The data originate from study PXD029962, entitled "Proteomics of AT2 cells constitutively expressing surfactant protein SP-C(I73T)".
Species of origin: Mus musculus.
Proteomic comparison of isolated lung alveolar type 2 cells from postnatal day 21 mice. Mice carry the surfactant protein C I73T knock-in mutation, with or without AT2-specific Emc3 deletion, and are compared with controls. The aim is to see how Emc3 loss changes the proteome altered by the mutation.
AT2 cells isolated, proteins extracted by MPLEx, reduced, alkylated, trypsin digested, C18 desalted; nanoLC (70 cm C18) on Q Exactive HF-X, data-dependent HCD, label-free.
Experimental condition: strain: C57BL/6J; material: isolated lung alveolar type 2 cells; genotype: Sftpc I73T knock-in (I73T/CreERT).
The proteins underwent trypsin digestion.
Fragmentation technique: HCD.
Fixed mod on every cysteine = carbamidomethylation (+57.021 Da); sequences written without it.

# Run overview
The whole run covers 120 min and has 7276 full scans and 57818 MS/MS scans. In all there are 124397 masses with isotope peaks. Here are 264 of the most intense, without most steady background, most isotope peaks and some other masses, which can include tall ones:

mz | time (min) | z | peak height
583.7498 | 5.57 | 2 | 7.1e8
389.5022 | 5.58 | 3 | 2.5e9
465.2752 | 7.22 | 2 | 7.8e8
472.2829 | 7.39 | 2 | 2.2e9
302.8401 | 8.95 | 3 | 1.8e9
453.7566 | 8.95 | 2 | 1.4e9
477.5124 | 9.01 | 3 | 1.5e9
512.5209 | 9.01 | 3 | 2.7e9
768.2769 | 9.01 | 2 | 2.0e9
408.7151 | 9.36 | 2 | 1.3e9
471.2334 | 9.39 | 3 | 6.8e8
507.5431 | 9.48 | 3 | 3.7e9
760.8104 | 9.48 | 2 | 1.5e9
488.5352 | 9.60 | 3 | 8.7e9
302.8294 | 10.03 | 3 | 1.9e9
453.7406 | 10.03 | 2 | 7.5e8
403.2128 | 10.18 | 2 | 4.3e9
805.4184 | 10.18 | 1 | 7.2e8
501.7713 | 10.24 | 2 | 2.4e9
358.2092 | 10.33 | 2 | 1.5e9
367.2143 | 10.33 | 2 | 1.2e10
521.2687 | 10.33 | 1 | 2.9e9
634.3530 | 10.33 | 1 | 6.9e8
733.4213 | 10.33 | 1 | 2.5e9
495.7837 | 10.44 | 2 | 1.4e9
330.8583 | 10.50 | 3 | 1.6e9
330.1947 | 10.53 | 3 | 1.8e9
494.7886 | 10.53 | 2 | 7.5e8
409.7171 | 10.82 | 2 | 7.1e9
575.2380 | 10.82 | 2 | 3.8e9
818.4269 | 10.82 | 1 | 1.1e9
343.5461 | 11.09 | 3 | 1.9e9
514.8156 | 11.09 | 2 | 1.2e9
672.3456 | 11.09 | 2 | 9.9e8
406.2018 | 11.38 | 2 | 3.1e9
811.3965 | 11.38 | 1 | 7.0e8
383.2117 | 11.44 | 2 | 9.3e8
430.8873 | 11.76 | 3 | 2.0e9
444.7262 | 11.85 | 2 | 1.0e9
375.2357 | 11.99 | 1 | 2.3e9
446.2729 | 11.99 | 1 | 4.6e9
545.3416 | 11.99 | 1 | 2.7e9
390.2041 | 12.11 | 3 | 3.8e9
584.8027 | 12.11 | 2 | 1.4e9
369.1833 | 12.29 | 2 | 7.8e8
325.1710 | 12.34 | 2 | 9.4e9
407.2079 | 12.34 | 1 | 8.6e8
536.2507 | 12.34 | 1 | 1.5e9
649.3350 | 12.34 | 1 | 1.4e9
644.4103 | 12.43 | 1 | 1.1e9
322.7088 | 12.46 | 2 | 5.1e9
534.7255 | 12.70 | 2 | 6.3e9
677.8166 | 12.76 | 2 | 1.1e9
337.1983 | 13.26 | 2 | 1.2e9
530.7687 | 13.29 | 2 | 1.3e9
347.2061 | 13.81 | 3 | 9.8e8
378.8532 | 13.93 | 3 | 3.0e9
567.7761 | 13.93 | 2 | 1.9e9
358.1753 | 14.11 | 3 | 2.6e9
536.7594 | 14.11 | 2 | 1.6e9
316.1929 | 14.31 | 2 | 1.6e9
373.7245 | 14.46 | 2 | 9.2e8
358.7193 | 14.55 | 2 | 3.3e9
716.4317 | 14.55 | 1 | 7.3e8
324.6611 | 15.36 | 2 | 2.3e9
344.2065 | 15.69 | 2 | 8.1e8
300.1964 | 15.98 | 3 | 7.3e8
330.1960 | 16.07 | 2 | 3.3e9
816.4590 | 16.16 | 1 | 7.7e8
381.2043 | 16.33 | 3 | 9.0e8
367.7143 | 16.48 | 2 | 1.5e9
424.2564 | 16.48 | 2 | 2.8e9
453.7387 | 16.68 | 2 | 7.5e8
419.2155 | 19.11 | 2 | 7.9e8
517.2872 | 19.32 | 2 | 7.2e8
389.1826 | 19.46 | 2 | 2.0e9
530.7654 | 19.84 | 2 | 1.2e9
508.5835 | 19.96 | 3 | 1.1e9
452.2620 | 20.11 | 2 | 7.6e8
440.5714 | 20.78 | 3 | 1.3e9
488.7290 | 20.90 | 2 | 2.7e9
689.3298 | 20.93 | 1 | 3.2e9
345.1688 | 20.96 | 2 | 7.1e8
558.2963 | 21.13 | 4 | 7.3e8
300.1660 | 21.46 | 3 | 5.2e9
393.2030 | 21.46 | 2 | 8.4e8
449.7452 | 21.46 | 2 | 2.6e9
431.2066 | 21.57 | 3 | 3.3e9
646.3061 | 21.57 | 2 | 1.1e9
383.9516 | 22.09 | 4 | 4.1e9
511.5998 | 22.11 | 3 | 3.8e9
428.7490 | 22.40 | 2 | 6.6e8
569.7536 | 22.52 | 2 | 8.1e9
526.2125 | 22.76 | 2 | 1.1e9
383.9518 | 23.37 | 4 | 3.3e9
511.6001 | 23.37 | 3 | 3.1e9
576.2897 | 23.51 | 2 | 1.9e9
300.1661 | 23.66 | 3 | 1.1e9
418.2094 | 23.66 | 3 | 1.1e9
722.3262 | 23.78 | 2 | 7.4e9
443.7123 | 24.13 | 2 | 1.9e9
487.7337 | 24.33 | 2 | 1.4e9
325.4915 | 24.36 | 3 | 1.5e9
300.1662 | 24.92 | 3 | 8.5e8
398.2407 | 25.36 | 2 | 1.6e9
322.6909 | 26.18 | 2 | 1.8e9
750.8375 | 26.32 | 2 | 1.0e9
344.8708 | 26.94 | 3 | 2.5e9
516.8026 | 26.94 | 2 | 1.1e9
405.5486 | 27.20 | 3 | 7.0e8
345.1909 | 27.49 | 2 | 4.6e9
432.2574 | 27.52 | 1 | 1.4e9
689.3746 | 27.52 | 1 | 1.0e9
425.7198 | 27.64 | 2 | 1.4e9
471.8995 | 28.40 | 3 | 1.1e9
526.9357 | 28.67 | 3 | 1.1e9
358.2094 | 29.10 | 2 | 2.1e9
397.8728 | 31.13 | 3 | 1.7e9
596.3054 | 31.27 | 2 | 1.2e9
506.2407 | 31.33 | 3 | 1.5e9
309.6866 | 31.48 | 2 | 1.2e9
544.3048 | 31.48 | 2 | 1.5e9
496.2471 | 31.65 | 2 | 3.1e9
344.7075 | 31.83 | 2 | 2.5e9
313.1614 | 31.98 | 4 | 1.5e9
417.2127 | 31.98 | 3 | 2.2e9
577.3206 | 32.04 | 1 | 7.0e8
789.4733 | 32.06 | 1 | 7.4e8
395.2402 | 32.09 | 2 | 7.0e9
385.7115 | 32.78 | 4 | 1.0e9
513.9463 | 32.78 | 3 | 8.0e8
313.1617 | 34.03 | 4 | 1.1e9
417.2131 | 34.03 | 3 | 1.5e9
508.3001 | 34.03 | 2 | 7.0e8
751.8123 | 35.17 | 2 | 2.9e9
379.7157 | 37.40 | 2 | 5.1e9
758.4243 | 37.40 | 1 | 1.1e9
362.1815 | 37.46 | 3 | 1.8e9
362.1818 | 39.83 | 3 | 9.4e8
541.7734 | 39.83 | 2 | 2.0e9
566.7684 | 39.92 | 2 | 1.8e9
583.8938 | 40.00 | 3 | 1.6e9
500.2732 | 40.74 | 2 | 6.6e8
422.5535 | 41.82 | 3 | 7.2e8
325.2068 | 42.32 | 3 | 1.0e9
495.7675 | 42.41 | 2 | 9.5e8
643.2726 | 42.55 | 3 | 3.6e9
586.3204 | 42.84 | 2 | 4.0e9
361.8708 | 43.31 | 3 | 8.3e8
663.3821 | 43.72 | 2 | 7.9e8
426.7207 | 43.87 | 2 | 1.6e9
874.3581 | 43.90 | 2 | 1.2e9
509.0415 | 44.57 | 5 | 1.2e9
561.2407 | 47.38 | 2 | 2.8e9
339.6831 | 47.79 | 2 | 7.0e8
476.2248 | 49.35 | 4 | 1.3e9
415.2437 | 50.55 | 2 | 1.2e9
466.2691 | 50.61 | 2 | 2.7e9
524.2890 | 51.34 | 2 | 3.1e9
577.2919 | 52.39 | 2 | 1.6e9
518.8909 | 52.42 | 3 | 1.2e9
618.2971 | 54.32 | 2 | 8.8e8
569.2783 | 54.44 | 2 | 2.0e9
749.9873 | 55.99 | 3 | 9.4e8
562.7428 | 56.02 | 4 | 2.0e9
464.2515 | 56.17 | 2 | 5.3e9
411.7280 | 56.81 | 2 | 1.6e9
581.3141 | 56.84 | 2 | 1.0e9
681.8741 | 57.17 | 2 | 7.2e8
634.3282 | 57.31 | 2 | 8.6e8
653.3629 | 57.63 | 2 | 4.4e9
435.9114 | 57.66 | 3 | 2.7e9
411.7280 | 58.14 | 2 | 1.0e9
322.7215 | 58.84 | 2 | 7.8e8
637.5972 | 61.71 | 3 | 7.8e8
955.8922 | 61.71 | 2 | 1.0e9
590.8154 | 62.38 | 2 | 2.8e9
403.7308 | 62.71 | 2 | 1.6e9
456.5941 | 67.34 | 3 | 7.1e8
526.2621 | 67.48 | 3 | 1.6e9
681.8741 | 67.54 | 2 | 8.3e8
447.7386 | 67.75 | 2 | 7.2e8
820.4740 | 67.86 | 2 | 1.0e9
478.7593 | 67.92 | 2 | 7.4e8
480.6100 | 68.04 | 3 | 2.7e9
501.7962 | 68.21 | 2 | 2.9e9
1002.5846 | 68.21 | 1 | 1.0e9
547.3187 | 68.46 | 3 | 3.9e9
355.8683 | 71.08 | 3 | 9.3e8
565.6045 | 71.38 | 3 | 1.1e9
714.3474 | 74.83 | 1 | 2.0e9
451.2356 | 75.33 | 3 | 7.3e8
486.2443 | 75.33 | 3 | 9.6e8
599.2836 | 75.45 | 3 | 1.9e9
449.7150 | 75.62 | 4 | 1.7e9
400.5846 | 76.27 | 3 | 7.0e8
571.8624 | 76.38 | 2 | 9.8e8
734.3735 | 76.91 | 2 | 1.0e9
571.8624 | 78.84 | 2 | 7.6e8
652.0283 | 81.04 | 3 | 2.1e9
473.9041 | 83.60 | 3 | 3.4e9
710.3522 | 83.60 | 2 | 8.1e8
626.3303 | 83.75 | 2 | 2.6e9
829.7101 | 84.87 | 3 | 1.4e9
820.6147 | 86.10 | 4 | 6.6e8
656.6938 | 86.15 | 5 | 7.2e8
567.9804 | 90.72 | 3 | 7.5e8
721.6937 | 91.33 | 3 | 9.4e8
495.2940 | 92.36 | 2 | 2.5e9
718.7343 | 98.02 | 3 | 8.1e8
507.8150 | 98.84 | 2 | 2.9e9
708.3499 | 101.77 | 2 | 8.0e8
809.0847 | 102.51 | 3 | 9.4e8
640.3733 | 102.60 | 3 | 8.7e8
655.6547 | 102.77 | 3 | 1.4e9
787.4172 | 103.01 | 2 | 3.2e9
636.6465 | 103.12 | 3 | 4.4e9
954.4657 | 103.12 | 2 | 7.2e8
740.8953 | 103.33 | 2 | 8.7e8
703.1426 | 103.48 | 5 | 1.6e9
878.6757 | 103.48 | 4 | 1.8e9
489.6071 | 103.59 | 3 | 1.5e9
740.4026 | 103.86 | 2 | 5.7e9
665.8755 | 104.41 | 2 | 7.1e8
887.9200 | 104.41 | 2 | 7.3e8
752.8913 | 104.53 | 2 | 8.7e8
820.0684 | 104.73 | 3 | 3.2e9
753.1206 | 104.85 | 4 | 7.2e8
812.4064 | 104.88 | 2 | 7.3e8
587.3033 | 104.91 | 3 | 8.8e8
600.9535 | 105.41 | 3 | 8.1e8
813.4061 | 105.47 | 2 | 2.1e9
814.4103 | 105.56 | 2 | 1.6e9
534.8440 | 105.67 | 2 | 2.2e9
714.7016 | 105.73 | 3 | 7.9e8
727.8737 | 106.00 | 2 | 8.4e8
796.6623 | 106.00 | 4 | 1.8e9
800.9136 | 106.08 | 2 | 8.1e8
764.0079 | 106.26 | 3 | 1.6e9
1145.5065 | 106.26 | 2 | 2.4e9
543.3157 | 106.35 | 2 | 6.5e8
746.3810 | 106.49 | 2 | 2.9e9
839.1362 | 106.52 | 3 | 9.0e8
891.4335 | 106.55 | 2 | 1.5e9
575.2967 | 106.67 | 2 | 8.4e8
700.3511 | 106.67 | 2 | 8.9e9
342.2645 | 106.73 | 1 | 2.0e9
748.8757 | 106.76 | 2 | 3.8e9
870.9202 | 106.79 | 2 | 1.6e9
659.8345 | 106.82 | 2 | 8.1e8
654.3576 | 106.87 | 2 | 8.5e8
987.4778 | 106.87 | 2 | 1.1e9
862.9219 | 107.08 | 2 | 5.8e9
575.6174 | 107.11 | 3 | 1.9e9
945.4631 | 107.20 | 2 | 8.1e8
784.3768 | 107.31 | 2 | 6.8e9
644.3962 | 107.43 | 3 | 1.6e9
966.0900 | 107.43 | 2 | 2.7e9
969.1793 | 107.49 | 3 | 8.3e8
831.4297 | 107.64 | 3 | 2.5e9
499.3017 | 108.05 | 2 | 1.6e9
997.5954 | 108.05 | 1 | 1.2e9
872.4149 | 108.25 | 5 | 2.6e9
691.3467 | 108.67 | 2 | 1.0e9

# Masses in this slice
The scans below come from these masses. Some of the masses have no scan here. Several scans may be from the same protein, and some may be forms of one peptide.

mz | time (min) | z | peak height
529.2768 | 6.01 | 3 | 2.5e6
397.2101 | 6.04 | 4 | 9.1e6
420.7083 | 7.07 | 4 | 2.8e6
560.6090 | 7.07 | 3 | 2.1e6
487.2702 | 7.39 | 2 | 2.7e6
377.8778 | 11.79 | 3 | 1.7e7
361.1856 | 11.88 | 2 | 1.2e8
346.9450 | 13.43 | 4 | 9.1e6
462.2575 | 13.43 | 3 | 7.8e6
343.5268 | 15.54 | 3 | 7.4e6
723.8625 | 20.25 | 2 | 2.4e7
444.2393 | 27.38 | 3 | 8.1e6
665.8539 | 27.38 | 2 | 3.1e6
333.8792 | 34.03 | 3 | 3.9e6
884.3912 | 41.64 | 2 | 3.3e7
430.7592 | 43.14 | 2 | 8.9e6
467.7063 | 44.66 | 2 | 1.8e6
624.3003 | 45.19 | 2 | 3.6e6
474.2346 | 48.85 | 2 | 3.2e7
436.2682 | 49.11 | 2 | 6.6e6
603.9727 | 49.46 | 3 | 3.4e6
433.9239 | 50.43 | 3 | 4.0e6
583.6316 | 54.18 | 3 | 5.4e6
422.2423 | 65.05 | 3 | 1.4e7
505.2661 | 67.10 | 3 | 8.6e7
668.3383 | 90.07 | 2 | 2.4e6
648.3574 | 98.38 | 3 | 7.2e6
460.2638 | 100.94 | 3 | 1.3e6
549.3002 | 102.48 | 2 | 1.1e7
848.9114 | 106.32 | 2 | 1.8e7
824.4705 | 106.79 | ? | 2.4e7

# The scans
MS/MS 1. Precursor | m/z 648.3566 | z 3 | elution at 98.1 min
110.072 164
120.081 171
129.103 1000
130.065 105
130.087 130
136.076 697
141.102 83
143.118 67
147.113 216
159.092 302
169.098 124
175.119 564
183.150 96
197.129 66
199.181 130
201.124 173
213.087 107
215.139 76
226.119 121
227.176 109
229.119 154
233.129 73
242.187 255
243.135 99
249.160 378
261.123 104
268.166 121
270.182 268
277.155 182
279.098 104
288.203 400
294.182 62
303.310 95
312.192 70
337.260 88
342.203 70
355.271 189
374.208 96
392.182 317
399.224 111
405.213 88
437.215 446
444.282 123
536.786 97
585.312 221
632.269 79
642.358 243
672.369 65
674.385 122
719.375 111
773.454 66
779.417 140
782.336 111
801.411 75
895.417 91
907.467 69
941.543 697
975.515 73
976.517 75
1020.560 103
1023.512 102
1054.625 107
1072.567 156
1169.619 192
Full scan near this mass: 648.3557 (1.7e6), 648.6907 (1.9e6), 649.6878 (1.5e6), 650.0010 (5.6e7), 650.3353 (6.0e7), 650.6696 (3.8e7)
Peak annotations: 129.10 is y(1)-18, 136.08 is immonium Y, 249.16 is a(2), 392.18 is b(3), 270.18 is internal-LGV, 642.36 is p-18(3+), 585.31 is y(11)(2+), 147.11 is y(1), 1169.62 is y(11), 277.16 is b(2), 1072.57 is y(10), 130.09 is y(1)-17, 226.12 is internal-PGA, 399.22 is internal-DILG, 536.79 is y(10)(2+), 976.52 is y(9) 13C, 975.52 is y(9), 342.20 is internal-DIL, 294.18 is internal-VPP
Candidate peptides:
1) LYDILGVPPGASENELKK (confidence 0.90)
From: DnaJ homolog subfamily A member 2 (Dnaja2, Q9QYJ0)

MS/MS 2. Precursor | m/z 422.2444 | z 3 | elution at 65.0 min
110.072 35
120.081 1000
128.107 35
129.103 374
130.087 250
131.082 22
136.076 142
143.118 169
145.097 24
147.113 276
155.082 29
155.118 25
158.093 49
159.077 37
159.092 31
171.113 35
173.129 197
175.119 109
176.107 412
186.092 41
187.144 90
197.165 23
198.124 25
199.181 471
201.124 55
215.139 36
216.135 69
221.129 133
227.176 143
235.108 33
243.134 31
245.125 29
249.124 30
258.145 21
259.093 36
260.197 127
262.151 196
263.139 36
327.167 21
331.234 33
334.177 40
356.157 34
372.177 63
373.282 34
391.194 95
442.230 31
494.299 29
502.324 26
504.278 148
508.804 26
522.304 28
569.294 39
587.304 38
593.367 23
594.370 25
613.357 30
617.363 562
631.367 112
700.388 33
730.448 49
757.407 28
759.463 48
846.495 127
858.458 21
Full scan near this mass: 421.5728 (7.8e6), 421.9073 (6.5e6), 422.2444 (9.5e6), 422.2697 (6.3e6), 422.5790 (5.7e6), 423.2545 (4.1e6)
Peak annotations: 120.08 is immonium F, 129.10 is y(1)-18, 147.11 is y(1), 130.09 is y(1)-17, 221.13 is a(2), 846.50 is y(7), 260.20 is y(2), 631.37 is y(5), 187.14 is y(3)(2+), 372.18 is internal-EEL, 759.46 is y(6), 373.28 is y(3), 613.36 is y(5)-18, 249.12 is b(2), 508.80 is y(9)(2+), 502.32 is y(4), 258.15 is internal-GLS
Candidate peptides:
1) FTGLSKEELLK (confidence 0.99)
From: Amino acid transporter heavy chain SLC3A2 (Slc3a2, P10852)

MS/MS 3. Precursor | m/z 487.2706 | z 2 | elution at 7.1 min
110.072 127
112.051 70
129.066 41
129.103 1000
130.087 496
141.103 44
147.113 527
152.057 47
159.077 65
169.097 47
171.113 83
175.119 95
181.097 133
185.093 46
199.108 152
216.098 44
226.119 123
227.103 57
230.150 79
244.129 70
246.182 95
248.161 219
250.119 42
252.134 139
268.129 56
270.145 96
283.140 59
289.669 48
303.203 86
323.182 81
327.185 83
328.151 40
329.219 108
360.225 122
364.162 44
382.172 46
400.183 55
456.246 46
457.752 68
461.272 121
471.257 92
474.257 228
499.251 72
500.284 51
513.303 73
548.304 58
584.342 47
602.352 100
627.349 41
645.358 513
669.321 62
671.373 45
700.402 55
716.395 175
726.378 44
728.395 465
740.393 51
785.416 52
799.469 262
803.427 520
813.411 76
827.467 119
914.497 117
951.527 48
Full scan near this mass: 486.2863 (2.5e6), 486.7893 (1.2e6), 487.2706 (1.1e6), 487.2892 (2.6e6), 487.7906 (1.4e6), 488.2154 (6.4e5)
Peak annotations: 129.10 is y(1)-18, 147.11 is y(1), 130.09 is y(1)-17, 474.26 is y(4), 248.16 is y(2), 827.47 is y(7)-18, 602.35 is y(5), 230.15 is y(2)-18, 500.28 is b(5), 584.34 is y(5)-18, 456.25 is y(4)-18, 216.10 is a(3), 726.38 is b(7), 129.07 is b(2), 328.15 is internal-PET
Candidate peptides:
1) AGDKKPETK (confidence 0.99)
From: NADH dehydrogenase [ubiquinone] iron-sulfur protein 3, mitochondrial (Ndufs3, Q9DCT2)

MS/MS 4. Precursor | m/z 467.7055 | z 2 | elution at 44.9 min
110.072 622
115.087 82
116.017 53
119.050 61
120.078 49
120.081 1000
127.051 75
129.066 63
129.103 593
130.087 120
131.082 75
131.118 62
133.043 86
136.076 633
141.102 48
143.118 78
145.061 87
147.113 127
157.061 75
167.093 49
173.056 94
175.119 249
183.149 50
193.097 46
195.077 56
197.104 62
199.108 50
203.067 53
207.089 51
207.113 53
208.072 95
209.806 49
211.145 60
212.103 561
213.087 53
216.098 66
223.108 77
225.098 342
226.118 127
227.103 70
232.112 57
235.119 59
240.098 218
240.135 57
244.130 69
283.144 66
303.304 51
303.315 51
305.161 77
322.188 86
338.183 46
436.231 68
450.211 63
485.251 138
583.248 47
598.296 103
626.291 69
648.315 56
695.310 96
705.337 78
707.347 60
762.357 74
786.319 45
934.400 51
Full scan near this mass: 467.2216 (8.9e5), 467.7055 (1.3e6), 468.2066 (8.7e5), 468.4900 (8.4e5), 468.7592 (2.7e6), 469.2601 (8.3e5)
Peak annotations: 120.08 is immonium F, 136.08 is immonium Y, 175.12 is y(1), 485.25 is y(3), 173.06 is b(2), 145.06 is a(2), 322.19 is y(2), 705.34 is y(5), 305.16 is y(2)-17, 762.36 is y(6), 648.32 is y(4)
Candidate peptides:
1) DGGGYYFR (confidence 0.90)
From: Cilia- and flagella-associated protein 300 (Cfap300, Q8CC70)

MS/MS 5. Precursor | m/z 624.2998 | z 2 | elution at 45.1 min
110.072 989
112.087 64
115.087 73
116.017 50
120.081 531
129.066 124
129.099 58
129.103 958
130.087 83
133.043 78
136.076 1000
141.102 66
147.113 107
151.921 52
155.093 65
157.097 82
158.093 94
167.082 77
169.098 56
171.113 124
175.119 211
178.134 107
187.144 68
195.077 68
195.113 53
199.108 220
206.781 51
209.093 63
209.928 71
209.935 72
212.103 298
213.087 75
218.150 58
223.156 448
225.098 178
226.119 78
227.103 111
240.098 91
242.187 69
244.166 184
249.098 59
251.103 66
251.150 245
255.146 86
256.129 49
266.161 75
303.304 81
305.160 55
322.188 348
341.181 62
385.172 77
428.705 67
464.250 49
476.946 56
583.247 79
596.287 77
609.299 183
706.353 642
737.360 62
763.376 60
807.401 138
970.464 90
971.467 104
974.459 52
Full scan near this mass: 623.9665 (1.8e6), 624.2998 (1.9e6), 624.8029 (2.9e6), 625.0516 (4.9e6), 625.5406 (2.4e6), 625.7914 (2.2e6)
Peak annotations: none made
Candidate peptides: unidentified

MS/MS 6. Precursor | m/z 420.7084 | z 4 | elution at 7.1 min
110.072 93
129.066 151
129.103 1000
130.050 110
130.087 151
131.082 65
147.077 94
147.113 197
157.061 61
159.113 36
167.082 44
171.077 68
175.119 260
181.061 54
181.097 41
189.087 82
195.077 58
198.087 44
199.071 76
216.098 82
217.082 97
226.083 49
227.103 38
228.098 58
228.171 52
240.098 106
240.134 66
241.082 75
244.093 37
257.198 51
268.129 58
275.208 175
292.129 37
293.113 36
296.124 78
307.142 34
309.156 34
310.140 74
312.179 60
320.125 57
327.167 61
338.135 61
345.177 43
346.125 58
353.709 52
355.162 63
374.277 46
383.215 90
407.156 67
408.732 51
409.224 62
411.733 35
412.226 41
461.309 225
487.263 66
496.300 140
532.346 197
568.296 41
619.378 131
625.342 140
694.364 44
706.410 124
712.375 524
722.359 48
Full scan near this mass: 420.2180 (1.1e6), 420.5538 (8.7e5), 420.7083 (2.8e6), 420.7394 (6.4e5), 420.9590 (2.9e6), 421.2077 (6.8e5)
Peak annotations: 129.10 is y(1)-18, 461.31 is y(4), 532.35 is y(5), 147.11 is y(1), 275.21 is y(2), 130.09 is y(1)-17, 619.38 is y(6), 706.41 is y(7), 216.10 is a(2), 355.16 is b(3)-17, 409.22 is y(8)-17(2+), 327.17 is internal-EKS-18, 346.13 is internal-SEE, 353.71 is y(7)(2+), 408.73 is y(8)-18(2+), 257.20 is y(2)-18, 226.08 is b(2)-18, 374.28 is y(3), 345.18 is internal-EKS, 244.09 is b(2)
Candidate peptides:
1) NEKSEEEQSSASVKK (confidence 0.99)
From: Heterogeneous nuclear ribonucleoproteins C1/C2 (Hnrnpc, Q9Z204)

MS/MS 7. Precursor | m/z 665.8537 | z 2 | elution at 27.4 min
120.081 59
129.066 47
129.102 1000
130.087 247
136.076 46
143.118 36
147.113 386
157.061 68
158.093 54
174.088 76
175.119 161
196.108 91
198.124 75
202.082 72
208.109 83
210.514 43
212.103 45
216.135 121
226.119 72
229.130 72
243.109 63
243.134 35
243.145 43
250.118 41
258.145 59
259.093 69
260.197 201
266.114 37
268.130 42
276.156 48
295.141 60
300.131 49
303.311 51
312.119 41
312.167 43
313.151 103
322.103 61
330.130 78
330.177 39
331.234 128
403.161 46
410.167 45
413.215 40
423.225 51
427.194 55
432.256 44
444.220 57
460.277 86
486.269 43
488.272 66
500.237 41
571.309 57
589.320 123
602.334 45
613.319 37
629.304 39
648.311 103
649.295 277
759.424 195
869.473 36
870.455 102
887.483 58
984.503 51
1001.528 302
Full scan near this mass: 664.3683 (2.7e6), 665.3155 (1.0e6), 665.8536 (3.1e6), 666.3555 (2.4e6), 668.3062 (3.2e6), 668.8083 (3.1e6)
Peak annotations: 129.10 is y(1)-18, 147.11 is y(1), 1001.53 is y(9), 130.09 is y(1)-17, 260.20 is y(2), 759.42 is y(7), 331.23 is y(3), 589.32 is y(5), 313.15 is b(3)-17, 870.46 is y(8)-17, 460.28 is y(4), 330.13 is internal-EEA, 174.09 is a(2), 202.08 is b(2), 887.48 is y(8), 444.22 is b(4), 571.31 is y(5)-18, 427.19 is b(4)-17, 984.50 is y(9)-17, 300.13 is internal-NQG, 312.17 is b(3)-18, 312.12 is internal-EEA-18, 413.22 is internal-NQGI, 629.30 is b(6), 330.18 is b(3), 869.47 is y(8)-18
Candidate peptides:
1) NSKNQGIEEALK (confidence 0.99)
From: Vinculin (Vcl, Q64727)

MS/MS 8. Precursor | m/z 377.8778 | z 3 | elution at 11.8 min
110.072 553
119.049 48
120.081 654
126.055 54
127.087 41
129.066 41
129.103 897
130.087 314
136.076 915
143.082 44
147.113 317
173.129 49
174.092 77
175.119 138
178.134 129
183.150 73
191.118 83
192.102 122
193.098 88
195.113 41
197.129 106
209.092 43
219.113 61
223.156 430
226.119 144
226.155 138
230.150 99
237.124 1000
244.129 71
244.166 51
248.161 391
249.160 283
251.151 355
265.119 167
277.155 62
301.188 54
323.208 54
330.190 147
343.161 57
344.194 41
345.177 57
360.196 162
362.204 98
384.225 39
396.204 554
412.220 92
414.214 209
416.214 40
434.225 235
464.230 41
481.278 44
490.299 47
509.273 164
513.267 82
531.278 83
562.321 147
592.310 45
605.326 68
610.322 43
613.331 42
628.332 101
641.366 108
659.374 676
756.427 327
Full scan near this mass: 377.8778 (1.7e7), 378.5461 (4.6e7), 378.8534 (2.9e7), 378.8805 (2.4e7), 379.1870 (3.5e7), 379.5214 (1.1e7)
Peak annotations: 136.08 is immonium Y, 129.10 is y(1)-18, 396.20 is b(3)-18, 110.07 is immonium H, 223.16 is a(2), 248.16 is y(2), 251.15 is b(2), 147.11 is y(1), 130.09 is y(1)-17, 434.23 is b(7)-17(2+), 414.21 is b(3), 230.15 is y(2)-18, 362.20 is y(3), 605.33 is y(5), 345.18 is y(3)-17, 490.30 is y(4), 344.19 is y(3)-18
Candidate peptides:
1) HIYIDKNTK (confidence 0.99)
From: Succinate--CoA ligase [ADP/GDP-forming] subunit alpha, mitochondrial (Suclg1, Q9WUM5)

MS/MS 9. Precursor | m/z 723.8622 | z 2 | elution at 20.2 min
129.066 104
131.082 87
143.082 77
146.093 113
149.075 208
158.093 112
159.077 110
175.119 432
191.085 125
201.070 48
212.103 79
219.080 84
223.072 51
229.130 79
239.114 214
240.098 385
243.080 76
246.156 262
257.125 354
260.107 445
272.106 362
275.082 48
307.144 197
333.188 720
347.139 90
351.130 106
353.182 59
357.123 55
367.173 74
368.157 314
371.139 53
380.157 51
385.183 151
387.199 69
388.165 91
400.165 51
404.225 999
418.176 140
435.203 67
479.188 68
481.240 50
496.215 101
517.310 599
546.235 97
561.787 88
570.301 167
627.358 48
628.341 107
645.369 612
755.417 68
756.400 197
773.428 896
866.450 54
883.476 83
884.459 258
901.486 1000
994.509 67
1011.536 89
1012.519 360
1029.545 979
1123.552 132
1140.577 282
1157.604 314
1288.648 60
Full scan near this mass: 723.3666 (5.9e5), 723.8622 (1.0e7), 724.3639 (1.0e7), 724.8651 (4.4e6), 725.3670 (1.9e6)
Peak annotations: 901.49 is y(8), 404.23 is y(4), 1029.55 is y(9), 773.43 is y(7), 333.19 is y(3), 645.37 is y(6), 517.31 is y(5), 260.11 is internal-MQ, 175.12 is y(1), 272.11 is b(3)-18, 1012.52 is y(9)-17, 257.13 is internal-QQ, 1157.60 is y(10), 1140.58 is y(10)-17, 246.16 is y(2), 884.46 is y(8)-17, 756.40 is y(7)-17, 570.30 is y(10)-18(2+), 385.18 is internal-QQQ, 418.18 is b(4), 191.09 is internal-SM-28, 158.09 is y(1)-17, 159.08 is b(2), 628.34 is y(6)-17, 546.24 is b(5), 388.17 is internal-MQQ, 347.14 is internal-SMQ, 1011.54 is y(9)-18, 131.08 is a(2), 219.08 is internal-SM, 883.48 is y(8)-18, 229.13 is y(2)-17, 387.20 is y(4)-17, 755.42 is y(7)-18, 1288.65 is y(11), 400.17 is b(4)-18, 201.07 is internal-SM-18, 627.36 is y(6)-18
Candidate peptides:
1) ASMQQQQQLASAR (confidence 0.99)
From: Chromatin target of PRMT1 protein (Chtop, Q9CY57)

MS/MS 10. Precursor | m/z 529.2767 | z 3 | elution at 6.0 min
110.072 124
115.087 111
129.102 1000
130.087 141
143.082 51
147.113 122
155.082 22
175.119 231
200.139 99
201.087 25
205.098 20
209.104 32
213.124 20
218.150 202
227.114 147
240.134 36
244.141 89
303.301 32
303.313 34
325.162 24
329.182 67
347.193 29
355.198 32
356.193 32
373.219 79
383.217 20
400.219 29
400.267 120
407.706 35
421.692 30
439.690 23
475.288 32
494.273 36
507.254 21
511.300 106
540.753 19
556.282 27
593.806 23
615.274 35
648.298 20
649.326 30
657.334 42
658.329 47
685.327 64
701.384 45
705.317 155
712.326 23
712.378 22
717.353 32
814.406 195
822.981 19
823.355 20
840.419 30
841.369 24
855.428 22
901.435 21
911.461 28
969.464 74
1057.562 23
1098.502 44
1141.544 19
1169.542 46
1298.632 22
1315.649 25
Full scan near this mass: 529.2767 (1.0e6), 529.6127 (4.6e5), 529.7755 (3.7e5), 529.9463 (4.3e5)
Peak annotations: 129.10 is y(1)-18, 218.15 is y(2), 130.09 is y(1)-17, 147.11 is y(1), 115.09 is a(2), 511.30 is internal-RPEK, 200.14 is y(2)-18, 329.18 is y(3)-18, 143.08 is b(2), 658.33 is y(11)(2+), 701.38 is y(6), 475.29 is y(4), 355.20 is internal-PEK, 649.33 is y(11)-18(2+), 347.19 is y(3), 400.22 is b(4), 1315.65 is y(11), 593.81 is y(10)(2+), 1057.56 is y(9), 1298.63 is y(11)-17
Candidate peptides:
1) AAKEEAERPEKEAK (confidence 0.90)
From: Glucosidase 2 subunit beta (Prkcsh, O08795)

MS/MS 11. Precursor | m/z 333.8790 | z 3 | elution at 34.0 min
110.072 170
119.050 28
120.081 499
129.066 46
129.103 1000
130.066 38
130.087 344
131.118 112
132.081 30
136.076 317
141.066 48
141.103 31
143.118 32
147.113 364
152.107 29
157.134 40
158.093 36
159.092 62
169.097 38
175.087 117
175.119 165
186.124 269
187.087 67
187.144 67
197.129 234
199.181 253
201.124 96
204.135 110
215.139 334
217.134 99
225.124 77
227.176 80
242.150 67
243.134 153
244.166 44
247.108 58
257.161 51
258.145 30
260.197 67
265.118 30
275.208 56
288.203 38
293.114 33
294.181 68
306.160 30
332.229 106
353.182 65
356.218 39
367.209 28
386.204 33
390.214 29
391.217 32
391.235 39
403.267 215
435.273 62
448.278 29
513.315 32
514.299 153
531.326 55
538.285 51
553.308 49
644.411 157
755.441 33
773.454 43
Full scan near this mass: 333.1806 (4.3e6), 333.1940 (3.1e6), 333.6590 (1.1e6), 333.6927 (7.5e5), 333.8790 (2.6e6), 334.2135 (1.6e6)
Peak annotations: 129.10 is y(1)-18, 147.11 is y(1), 130.09 is y(1)-17, 199.18 is a(2), 403.27 is y(4), 644.41 is y(6), 514.30 is y(5)-17, 332.23 is y(3), 227.18 is b(2), 275.21 is y(2), 531.33 is y(5), 257.16 is internal-AGK, 773.45 is y(7), 356.22 is b(3), 755.44 is y(7)-18
Candidate peptides:
1) LLELQAGKK (confidence 0.99)
From: Glucosidase 2 subunit beta (Prkcsh, O08795)

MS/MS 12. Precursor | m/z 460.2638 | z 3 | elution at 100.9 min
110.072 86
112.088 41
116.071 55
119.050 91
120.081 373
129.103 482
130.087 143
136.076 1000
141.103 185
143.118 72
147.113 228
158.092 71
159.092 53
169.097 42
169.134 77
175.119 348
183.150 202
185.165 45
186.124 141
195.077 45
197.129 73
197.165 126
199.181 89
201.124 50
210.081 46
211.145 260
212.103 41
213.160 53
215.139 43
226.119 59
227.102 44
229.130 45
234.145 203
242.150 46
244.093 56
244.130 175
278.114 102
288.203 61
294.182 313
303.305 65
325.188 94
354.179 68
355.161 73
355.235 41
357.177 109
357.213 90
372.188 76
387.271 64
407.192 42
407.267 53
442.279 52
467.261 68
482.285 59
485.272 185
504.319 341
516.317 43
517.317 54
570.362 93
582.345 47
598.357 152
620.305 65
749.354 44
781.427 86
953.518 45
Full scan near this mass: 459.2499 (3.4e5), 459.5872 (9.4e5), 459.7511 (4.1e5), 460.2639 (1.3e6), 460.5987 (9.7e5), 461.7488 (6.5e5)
Peak annotations: 136.08 is immonium Y, 129.10 is y(1)-18, 120.08 is immonium F, 504.32 is y(4), 294.18 is y(2), 211.15 is internal-PL, 147.11 is y(1), 183.15 is internal-PL-28, 485.27 is b(4), 244.13 is b(2), 598.36 is b(5), 130.09 is y(1)-17, 357.18 is internal-DQL, 278.11 is internal-YN, 325.19 is internal-NPL, 570.36 is a(5), 781.43 is y(6), 372.19 is b(3), 355.16 is b(3)-17, 467.26 is b(4)-18, 354.18 is b(3)-18, 226.12 is b(2)-18, 244.09 is internal-DQ, 407.27 is y(3), 242.15 is internal-QL, 227.10 is b(2)-17, 212.10 is internal-NP, 355.24 is internal-QLL
Candidate peptides:
1) KDQLLYNPLFK (confidence 0.99)
From: Polypeptide N-acetylgalactosaminyltransferase 3 (Galnt3, P70419)

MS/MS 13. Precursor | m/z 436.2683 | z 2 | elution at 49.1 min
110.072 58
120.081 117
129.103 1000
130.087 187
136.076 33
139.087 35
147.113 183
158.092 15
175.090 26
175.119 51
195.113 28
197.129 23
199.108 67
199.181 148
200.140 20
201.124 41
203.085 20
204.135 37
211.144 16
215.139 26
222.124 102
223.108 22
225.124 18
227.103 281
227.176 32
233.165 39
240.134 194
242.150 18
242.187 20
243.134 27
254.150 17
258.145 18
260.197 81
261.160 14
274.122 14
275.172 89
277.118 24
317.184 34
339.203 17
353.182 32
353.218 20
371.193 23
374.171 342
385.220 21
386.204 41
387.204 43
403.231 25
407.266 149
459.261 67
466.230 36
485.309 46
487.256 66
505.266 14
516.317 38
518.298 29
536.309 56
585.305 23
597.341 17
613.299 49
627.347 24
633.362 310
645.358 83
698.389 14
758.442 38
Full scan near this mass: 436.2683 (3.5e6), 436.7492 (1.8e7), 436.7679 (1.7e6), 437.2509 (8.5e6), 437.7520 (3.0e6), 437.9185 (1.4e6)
Compared with scan 11, the neutral mass is about 128.09 Da lighter. Shared peaks include scan 11's b(2) and y(1). Shifted by that mass: scan 11's y(3) to 204.14 (y(2) here), y(4) to 275.17 (y(3) here), y(5) to 403.23 (y(4) here), y(6) to 516.32 (y(5) here), y(7) to 645.36 (y(6) here).
Peak annotations: 129.10 is y(1)-18, 130.09 is y(1)-17, 147.11 is y(1), 199.18 is a(2), 275.17 is y(3), 645.36 is y(6), 386.20 is y(4)-17, 758.44 is y(7), 516.32 is y(5), 204.14 is y(2), 227.18 is b(2), 403.23 is y(4), 627.35 is y(6)-18, 385.22 is y(4)-18, 258.15 is y(3)-17
Candidate peptides:
1) LLELQAGK (confidence 0.99)
From: Glucosidase 2 subunit beta (Prkcsh, O08795)

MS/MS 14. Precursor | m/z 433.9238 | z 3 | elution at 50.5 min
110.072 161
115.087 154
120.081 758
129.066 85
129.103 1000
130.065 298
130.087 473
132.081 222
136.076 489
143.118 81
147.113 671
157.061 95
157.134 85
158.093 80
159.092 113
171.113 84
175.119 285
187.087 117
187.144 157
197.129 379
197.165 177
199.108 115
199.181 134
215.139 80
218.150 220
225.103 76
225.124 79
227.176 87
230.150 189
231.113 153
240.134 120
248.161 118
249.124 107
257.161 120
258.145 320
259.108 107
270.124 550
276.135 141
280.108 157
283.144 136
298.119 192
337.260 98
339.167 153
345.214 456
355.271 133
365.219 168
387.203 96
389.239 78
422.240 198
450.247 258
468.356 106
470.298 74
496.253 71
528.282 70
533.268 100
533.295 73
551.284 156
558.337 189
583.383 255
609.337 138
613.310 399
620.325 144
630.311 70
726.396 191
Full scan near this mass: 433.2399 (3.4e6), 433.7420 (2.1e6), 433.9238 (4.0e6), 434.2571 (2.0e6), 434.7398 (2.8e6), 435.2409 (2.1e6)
Peak annotations: 129.10 is y(1)-18, 147.11 is y(1), 130.09 is y(1)-17, 345.21 is y(3), 258.15 is y(5)-18(2+), 583.38 is b(5), 230.15 is y(2)-18, 620.33 is y(6), 355.27 is b(3), 248.16 is y(2), 468.36 is b(4), 337.26 is b(3)-18, 533.30 is y(5)
Candidate peptides:
1) KLLLDPSSTPTK (confidence 0.99)
From: Ragulator complex protein LAMTOR1 (Lamtor1, Q9CQ22)

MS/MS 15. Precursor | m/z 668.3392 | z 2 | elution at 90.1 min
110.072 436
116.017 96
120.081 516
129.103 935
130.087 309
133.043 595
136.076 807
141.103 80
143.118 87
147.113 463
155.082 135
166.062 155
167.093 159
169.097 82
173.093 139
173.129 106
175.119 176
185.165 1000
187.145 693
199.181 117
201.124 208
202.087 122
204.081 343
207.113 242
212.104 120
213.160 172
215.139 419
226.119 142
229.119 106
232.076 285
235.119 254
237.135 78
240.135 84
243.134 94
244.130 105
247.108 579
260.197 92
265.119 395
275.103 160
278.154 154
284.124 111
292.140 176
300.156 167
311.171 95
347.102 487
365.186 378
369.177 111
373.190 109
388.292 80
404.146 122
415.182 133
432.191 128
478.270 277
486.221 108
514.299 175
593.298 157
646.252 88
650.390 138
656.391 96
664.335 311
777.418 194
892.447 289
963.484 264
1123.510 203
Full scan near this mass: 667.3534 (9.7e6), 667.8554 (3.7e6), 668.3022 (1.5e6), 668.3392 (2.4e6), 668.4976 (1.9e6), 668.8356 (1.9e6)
Peak annotations: 185.17 is a(2), 129.10 is y(1)-18, 133.04 is immonium C(cam), 347.10 is internal-CAD, 147.11 is y(1), 365.19 is y(3), 664.34 is y(6), 130.09 is y(1)-17, 892.45 is y(8), 478.27 is y(4), 963.48 is y(9), 1123.51 is y(10), 777.42 is y(7), 213.16 is b(2), 300.16 is internal-ADI, 593.30 is y(5), 278.15 is y(2), 415.18 is internal-DIAD, 373.19 is b(3)
Candidate peptides:
1) LVCADIADISMK (confidence 0.99)
From: mRNA cap guanine-N(7) methyltransferase (Rnmt, Q9D0L8)

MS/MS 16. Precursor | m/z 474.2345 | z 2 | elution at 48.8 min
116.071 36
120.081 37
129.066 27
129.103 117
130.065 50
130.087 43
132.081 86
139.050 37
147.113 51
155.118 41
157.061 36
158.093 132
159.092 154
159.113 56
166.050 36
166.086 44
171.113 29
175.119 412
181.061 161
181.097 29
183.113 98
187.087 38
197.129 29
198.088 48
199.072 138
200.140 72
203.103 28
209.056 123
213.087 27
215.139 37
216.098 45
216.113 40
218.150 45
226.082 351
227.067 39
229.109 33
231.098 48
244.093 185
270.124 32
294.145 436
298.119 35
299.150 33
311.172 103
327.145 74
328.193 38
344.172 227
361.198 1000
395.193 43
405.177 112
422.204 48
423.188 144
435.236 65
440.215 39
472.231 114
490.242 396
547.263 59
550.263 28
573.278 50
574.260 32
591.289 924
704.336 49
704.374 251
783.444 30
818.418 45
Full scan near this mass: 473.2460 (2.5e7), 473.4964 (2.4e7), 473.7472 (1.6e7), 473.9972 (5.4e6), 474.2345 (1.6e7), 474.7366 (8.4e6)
Peak annotations: 361.20 is y(2), 591.29 is y(4), 175.12 is y(1), 490.24 is y(3), 226.08 is b(2)-18, 704.37 is y(5), 344.17 is y(2)-17, 244.09 is b(2), 159.09 is immonium W, 158.09 is y(1)-17, 472.23 is y(3)-18, 573.28 is y(4)-18, 231.10 is internal-TE, 818.42 is y(6), 216.10 is a(2), 227.07 is b(2)-17, 440.22 is b(4)-18, 215.14 is internal-IT, 574.26 is y(4)-17, 197.13 is internal-IT-18, 203.10 is internal-TE-28, 213.09 is internal-TE-18
Candidate peptides:
1) ENITEWR (confidence 0.99)
From: Ribose-phosphate pyrophosphokinase 2 (Prps2, Q9CS42)

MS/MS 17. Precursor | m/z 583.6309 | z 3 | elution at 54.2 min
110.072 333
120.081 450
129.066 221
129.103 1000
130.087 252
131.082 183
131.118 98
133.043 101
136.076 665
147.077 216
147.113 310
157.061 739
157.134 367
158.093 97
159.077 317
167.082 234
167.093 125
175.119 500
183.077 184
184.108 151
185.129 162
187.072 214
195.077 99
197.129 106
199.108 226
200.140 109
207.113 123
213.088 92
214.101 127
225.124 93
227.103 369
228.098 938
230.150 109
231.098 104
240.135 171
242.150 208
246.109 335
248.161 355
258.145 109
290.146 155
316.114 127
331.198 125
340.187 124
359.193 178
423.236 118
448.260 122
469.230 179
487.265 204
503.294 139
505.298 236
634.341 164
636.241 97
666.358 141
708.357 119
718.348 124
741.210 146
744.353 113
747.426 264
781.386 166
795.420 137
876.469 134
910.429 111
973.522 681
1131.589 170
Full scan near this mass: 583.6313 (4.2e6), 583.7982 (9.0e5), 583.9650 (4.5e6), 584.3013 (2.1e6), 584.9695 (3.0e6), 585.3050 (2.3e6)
Peak annotations: 129.10 is y(1)-18, 228.10 is b(3)-18, 157.06 is b(2)-18, 973.52 is y(8), 248.16 is y(2), 246.11 is b(3), 147.11 is y(1), 747.43 is y(6), 130.09 is y(1)-17, 505.30 is y(4), 147.08 is a(2), 487.27 is y(8)(2+), 469.23 is internal-PELE, 359.19 is b(4), 1131.59 is y(10), 634.34 is y(5), 876.47 is y(7), 331.20 is a(4), 340.19 is internal-PEL, 230.15 is y(2)-18
Candidate peptides:
1) SSAIQMGTPELEKETK (confidence 0.99)
From: A-kinase anchor protein 5 (Akap5, D3YVF0)

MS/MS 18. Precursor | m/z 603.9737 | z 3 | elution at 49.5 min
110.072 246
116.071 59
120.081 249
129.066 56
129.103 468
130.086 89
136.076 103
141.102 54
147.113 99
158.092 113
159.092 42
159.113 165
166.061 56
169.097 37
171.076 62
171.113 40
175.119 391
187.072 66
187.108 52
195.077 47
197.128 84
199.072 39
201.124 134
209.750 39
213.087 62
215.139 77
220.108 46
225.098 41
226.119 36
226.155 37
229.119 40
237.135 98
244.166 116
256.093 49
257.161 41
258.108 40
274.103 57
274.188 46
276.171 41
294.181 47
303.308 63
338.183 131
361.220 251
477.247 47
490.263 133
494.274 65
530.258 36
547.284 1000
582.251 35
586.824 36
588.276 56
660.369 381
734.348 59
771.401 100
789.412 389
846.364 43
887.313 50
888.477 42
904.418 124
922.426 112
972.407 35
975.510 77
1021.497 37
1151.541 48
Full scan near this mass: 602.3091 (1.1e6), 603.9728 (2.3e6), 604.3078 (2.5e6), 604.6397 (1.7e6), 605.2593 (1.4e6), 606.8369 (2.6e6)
Peak annotations: 547.28 is y(5), 175.12 is y(1), 789.41 is y(7), 660.37 is y(6), 361.22 is y(3), 120.08 is immonium F, 159.11 is internal-SV-28, 201.12 is internal-VE-28, 490.26 is y(4), 904.42 is b(8)-18, 158.09 is y(1)-17, 922.43 is b(8), 771.40 is y(7)-18, 975.51 is y(9), 187.07 is internal-GE, 734.35 is b(6), 274.10 is internal-GES, 588.28 is b(5)-17, 187.11 is internal-SV, 256.09 is internal-GES-18, 477.25 is b(4), 274.19 is y(2), 888.48 is y(8), 276.17 is b(2), 257.16 is y(2)-17, 229.12 is internal-VE, 171.11 is internal-IG, 258.11 is internal-QE, 1021.50 is b(9), 169.10 is internal-SV-18, 530.26 is y(5)-17
Candidate peptides:
1) KFSNQETSVEIGESVR (confidence 0.99)
From: Ribose-phosphate pyrophosphokinase 2 (Prps2, Q9CS42)

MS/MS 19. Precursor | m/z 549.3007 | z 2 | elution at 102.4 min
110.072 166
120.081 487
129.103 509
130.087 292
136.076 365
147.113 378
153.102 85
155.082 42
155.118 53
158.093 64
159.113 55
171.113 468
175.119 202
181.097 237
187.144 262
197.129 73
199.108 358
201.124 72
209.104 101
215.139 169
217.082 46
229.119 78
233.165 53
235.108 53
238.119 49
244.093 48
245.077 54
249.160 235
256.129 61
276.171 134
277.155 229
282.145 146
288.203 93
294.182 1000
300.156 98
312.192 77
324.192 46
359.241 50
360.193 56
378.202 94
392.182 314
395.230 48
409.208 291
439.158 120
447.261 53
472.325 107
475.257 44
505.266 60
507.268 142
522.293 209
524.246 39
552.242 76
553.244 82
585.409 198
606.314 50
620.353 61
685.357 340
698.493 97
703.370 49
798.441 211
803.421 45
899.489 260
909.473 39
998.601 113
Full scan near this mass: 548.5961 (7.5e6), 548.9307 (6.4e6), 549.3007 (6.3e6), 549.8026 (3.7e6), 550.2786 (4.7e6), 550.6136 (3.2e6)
Peak annotations: 294.18 is y(2), 129.10 is y(1)-18, 120.08 is immonium F, 171.11 is a(2), 147.11 is y(1), 136.08 is immonium Y, 199.11 is b(2), 685.36 is y(5), 392.18 is y(3)-17, 130.09 is y(1)-17, 409.21 is y(3), 187.14 is internal-TL-28, 899.49 is y(7), 181.10 is b(2)-18, 277.16 is y(2)-17, 798.44 is y(6), 522.29 is y(4), 215.14 is internal-TL, 282.15 is b(3)-18, 276.17 is y(2)-18, 300.16 is b(3), 378.20 is internal-TLY, 229.12 is internal-LD, 312.19 is internal-PTL, 197.13 is internal-TL-18, 201.12 is internal-LD-28, 505.27 is y(4)-17, 360.19 is internal-TLY-18, 703.37 is internal-PTLYLD, 395.23 is b(4)-18, 475.26 is internal-PTLY
Candidate peptides:
1) TPTLYLDFK (confidence 0.99)
From: Pirin (Pir, Q9D711)
Probably mixed in: HADDILDEDIFQGR, 3+, precursor 548.60. Ions: 175.12 is y(1), 209.10 is b(2), 439.16 is b(4), 507.27 is y(4), 552.24 is b(5), 620.35 is y(5)

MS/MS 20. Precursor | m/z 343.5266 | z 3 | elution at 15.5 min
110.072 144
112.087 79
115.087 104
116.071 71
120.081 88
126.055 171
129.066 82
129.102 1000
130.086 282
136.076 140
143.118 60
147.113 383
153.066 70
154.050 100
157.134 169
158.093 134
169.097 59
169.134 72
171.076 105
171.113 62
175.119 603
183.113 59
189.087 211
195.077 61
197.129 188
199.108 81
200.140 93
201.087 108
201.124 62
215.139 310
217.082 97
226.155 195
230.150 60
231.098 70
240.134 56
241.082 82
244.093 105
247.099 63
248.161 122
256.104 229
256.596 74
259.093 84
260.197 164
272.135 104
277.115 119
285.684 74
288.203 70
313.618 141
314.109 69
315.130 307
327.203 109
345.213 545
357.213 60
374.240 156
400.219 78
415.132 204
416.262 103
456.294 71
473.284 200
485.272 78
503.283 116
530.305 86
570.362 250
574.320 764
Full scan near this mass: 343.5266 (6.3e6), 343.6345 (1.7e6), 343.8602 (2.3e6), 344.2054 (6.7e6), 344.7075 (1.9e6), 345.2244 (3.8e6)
Peak annotations: 129.10 is y(1)-18, 345.21 is y(3), 147.11 is y(1), 130.09 is y(1)-17, 570.36 is y(5), 189.09 is a(2), 248.16 is y(2), 327.20 is y(3)-18, 217.08 is b(2), 285.68 is y(5)(2+), 116.07 is y(2)-17(2+), 230.15 is y(2)-18
Candidate peptides:
1) SEEIPKPTK (confidence 0.99)
From: Pirin (Pir, Q9D711)

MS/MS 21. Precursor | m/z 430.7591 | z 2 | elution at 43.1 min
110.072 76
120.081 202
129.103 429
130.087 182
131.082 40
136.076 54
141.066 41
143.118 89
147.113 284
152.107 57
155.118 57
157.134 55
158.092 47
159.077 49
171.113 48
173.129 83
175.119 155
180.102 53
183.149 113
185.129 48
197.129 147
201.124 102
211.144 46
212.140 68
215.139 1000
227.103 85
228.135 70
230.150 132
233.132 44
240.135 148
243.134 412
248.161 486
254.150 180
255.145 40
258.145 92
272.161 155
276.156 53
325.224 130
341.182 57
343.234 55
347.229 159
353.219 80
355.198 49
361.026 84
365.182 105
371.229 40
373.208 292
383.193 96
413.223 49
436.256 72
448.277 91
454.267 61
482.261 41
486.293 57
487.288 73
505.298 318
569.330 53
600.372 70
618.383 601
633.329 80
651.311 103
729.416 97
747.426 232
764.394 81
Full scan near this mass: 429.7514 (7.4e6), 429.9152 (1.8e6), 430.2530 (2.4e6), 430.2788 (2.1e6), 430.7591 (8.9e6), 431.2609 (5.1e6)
Peak annotations: 215.14 is a(2), 618.38 is y(6), 248.16 is y(2), 129.10 is y(1)-18, 243.13 is b(2), 505.30 is y(5), 147.11 is y(1), 747.43 is y(7), 130.09 is y(1)-17, 254.15 is internal-LGT-18, 347.23 is y(3), 272.16 is internal-LGT, 240.14 is internal-GTV-18, 230.15 is y(2)-18, 201.12 is internal-TV, 729.42 is y(7)-18, 258.15 is internal-GTV, 448.28 is y(4), 143.12 is internal-LG-28, 173.13 is internal-TV-28, 487.29 is y(5)-18, 600.37 is y(6)-18, 159.08 is internal-GT, 171.11 is internal-LG, 141.07 is internal-GT-18, 131.08 is internal-GT-28, 371.23 is internal-LGTV
Candidate peptides:
1) LELGTVTK (confidence 0.99)
From: Arpin (Arpin, Q9D0A3)

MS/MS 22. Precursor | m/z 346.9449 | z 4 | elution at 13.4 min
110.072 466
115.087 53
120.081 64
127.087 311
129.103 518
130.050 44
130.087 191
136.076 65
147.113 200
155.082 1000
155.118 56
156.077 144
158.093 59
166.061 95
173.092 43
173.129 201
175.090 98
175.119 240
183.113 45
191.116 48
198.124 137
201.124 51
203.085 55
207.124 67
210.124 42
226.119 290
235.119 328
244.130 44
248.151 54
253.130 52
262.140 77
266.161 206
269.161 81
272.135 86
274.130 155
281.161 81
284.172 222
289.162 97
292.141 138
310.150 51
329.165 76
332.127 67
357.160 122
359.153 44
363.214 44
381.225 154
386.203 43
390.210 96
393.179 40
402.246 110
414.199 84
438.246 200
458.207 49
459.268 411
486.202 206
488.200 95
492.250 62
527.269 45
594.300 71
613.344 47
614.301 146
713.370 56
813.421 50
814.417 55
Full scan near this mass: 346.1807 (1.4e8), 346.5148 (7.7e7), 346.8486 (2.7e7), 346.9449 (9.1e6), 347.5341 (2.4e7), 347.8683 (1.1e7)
Peak annotations: 110.07 is immonium H, 175.12 is y(1), 614.30 is y(5), 390.21 is y(3), 158.09 is y(1)-17, 713.37 is y(6), 814.42 is y(7), 527.27 is y(4)
Candidate peptides:
1) LLDKTTVSHNTR (confidence 0.90)
From: NADH-cytochrome b5 reductase 1 (Cyb5r1, Q9DB73)
Probably mixed in: VKAEGPGLNR, 3+, precursor 347.53. Ions: 289.16 is y(2), 402.25 is y(3), 459.27 is y(4), 613.34 is y(6), 813.42 is y(8)

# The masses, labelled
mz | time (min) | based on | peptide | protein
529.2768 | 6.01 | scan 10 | AAKEEAERPEKEAK | Prkcsh
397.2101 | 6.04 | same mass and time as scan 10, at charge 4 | AAKEEAERPEKEAK | Prkcsh
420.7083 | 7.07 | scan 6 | NEKSEEEQSSASVKK | Hnrnpc
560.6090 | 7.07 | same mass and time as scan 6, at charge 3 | NEKSEEEQSSASVKK | Hnrnpc
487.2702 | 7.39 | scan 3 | AGDKKPETK | Ndufs3
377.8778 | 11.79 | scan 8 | HIYIDKNTK | Suclg1
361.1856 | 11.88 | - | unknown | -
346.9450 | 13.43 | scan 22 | LLDKTTVSHNTR | Cyb5r1
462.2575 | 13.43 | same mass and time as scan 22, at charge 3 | LLDKTTVSHNTR | Cyb5r1
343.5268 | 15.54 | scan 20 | SEEIPKPTK | Pir
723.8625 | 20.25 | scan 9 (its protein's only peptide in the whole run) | ASMQQQQQLASAR | Chtop (rests on one peptide)
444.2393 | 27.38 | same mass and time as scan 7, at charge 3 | NSKNQGIEEALK | Vcl
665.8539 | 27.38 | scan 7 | NSKNQGIEEALK | Vcl
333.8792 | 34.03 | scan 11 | LLELQAGKK | Prkcsh
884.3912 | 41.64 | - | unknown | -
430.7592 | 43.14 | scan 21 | LELGTVTK | Arpin
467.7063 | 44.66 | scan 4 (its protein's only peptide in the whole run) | DGGGYYFR | Cfap300 (rests on one peptide)
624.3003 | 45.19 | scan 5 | unknown | -
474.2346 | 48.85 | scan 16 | ENITEWR | Prps2
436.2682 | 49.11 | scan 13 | LLELQAGK | Prkcsh
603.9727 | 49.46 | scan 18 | KFSNQETSVEIGESVR | Prps2
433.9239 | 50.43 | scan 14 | KLLLDPSSTPTK | Lamtor1
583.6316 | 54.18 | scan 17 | SSAIQMGTPELEKETK | Akap5
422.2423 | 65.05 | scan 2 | FTGLSKEELLK | Slc3a2
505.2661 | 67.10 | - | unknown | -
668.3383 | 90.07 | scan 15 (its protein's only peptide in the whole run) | LVCADIADISMK | Rnmt (rests on one peptide)
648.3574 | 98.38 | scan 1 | LYDILGVPPGASENELKK | Dnaja2
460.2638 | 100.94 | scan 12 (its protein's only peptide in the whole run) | KDQLLYNPLFK | Galnt3 (rests on one peptide)
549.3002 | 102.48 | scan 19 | TPTLYLDFK | Pir
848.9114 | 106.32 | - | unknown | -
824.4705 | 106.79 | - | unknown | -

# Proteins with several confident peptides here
- Scans 10, 11 and 13: 3 peptides of Glucosidase 2 subunit beta (Prkcsh, O08795). These scans cover residues 159-167 and 178-191 of its 521 residues.
- Scans 16 and 18: 2 peptides of Ribose-phosphate pyrophosphokinase 2 (Prps2, Q9CS42). These scans cover residues 34-49 and 157-163 of its 318 residues.
- Scans 19 and 20: 2 peptides of Pirin (Pir, Q9D711). These scans cover residues 136-144 and 167-175 of its 290 residues.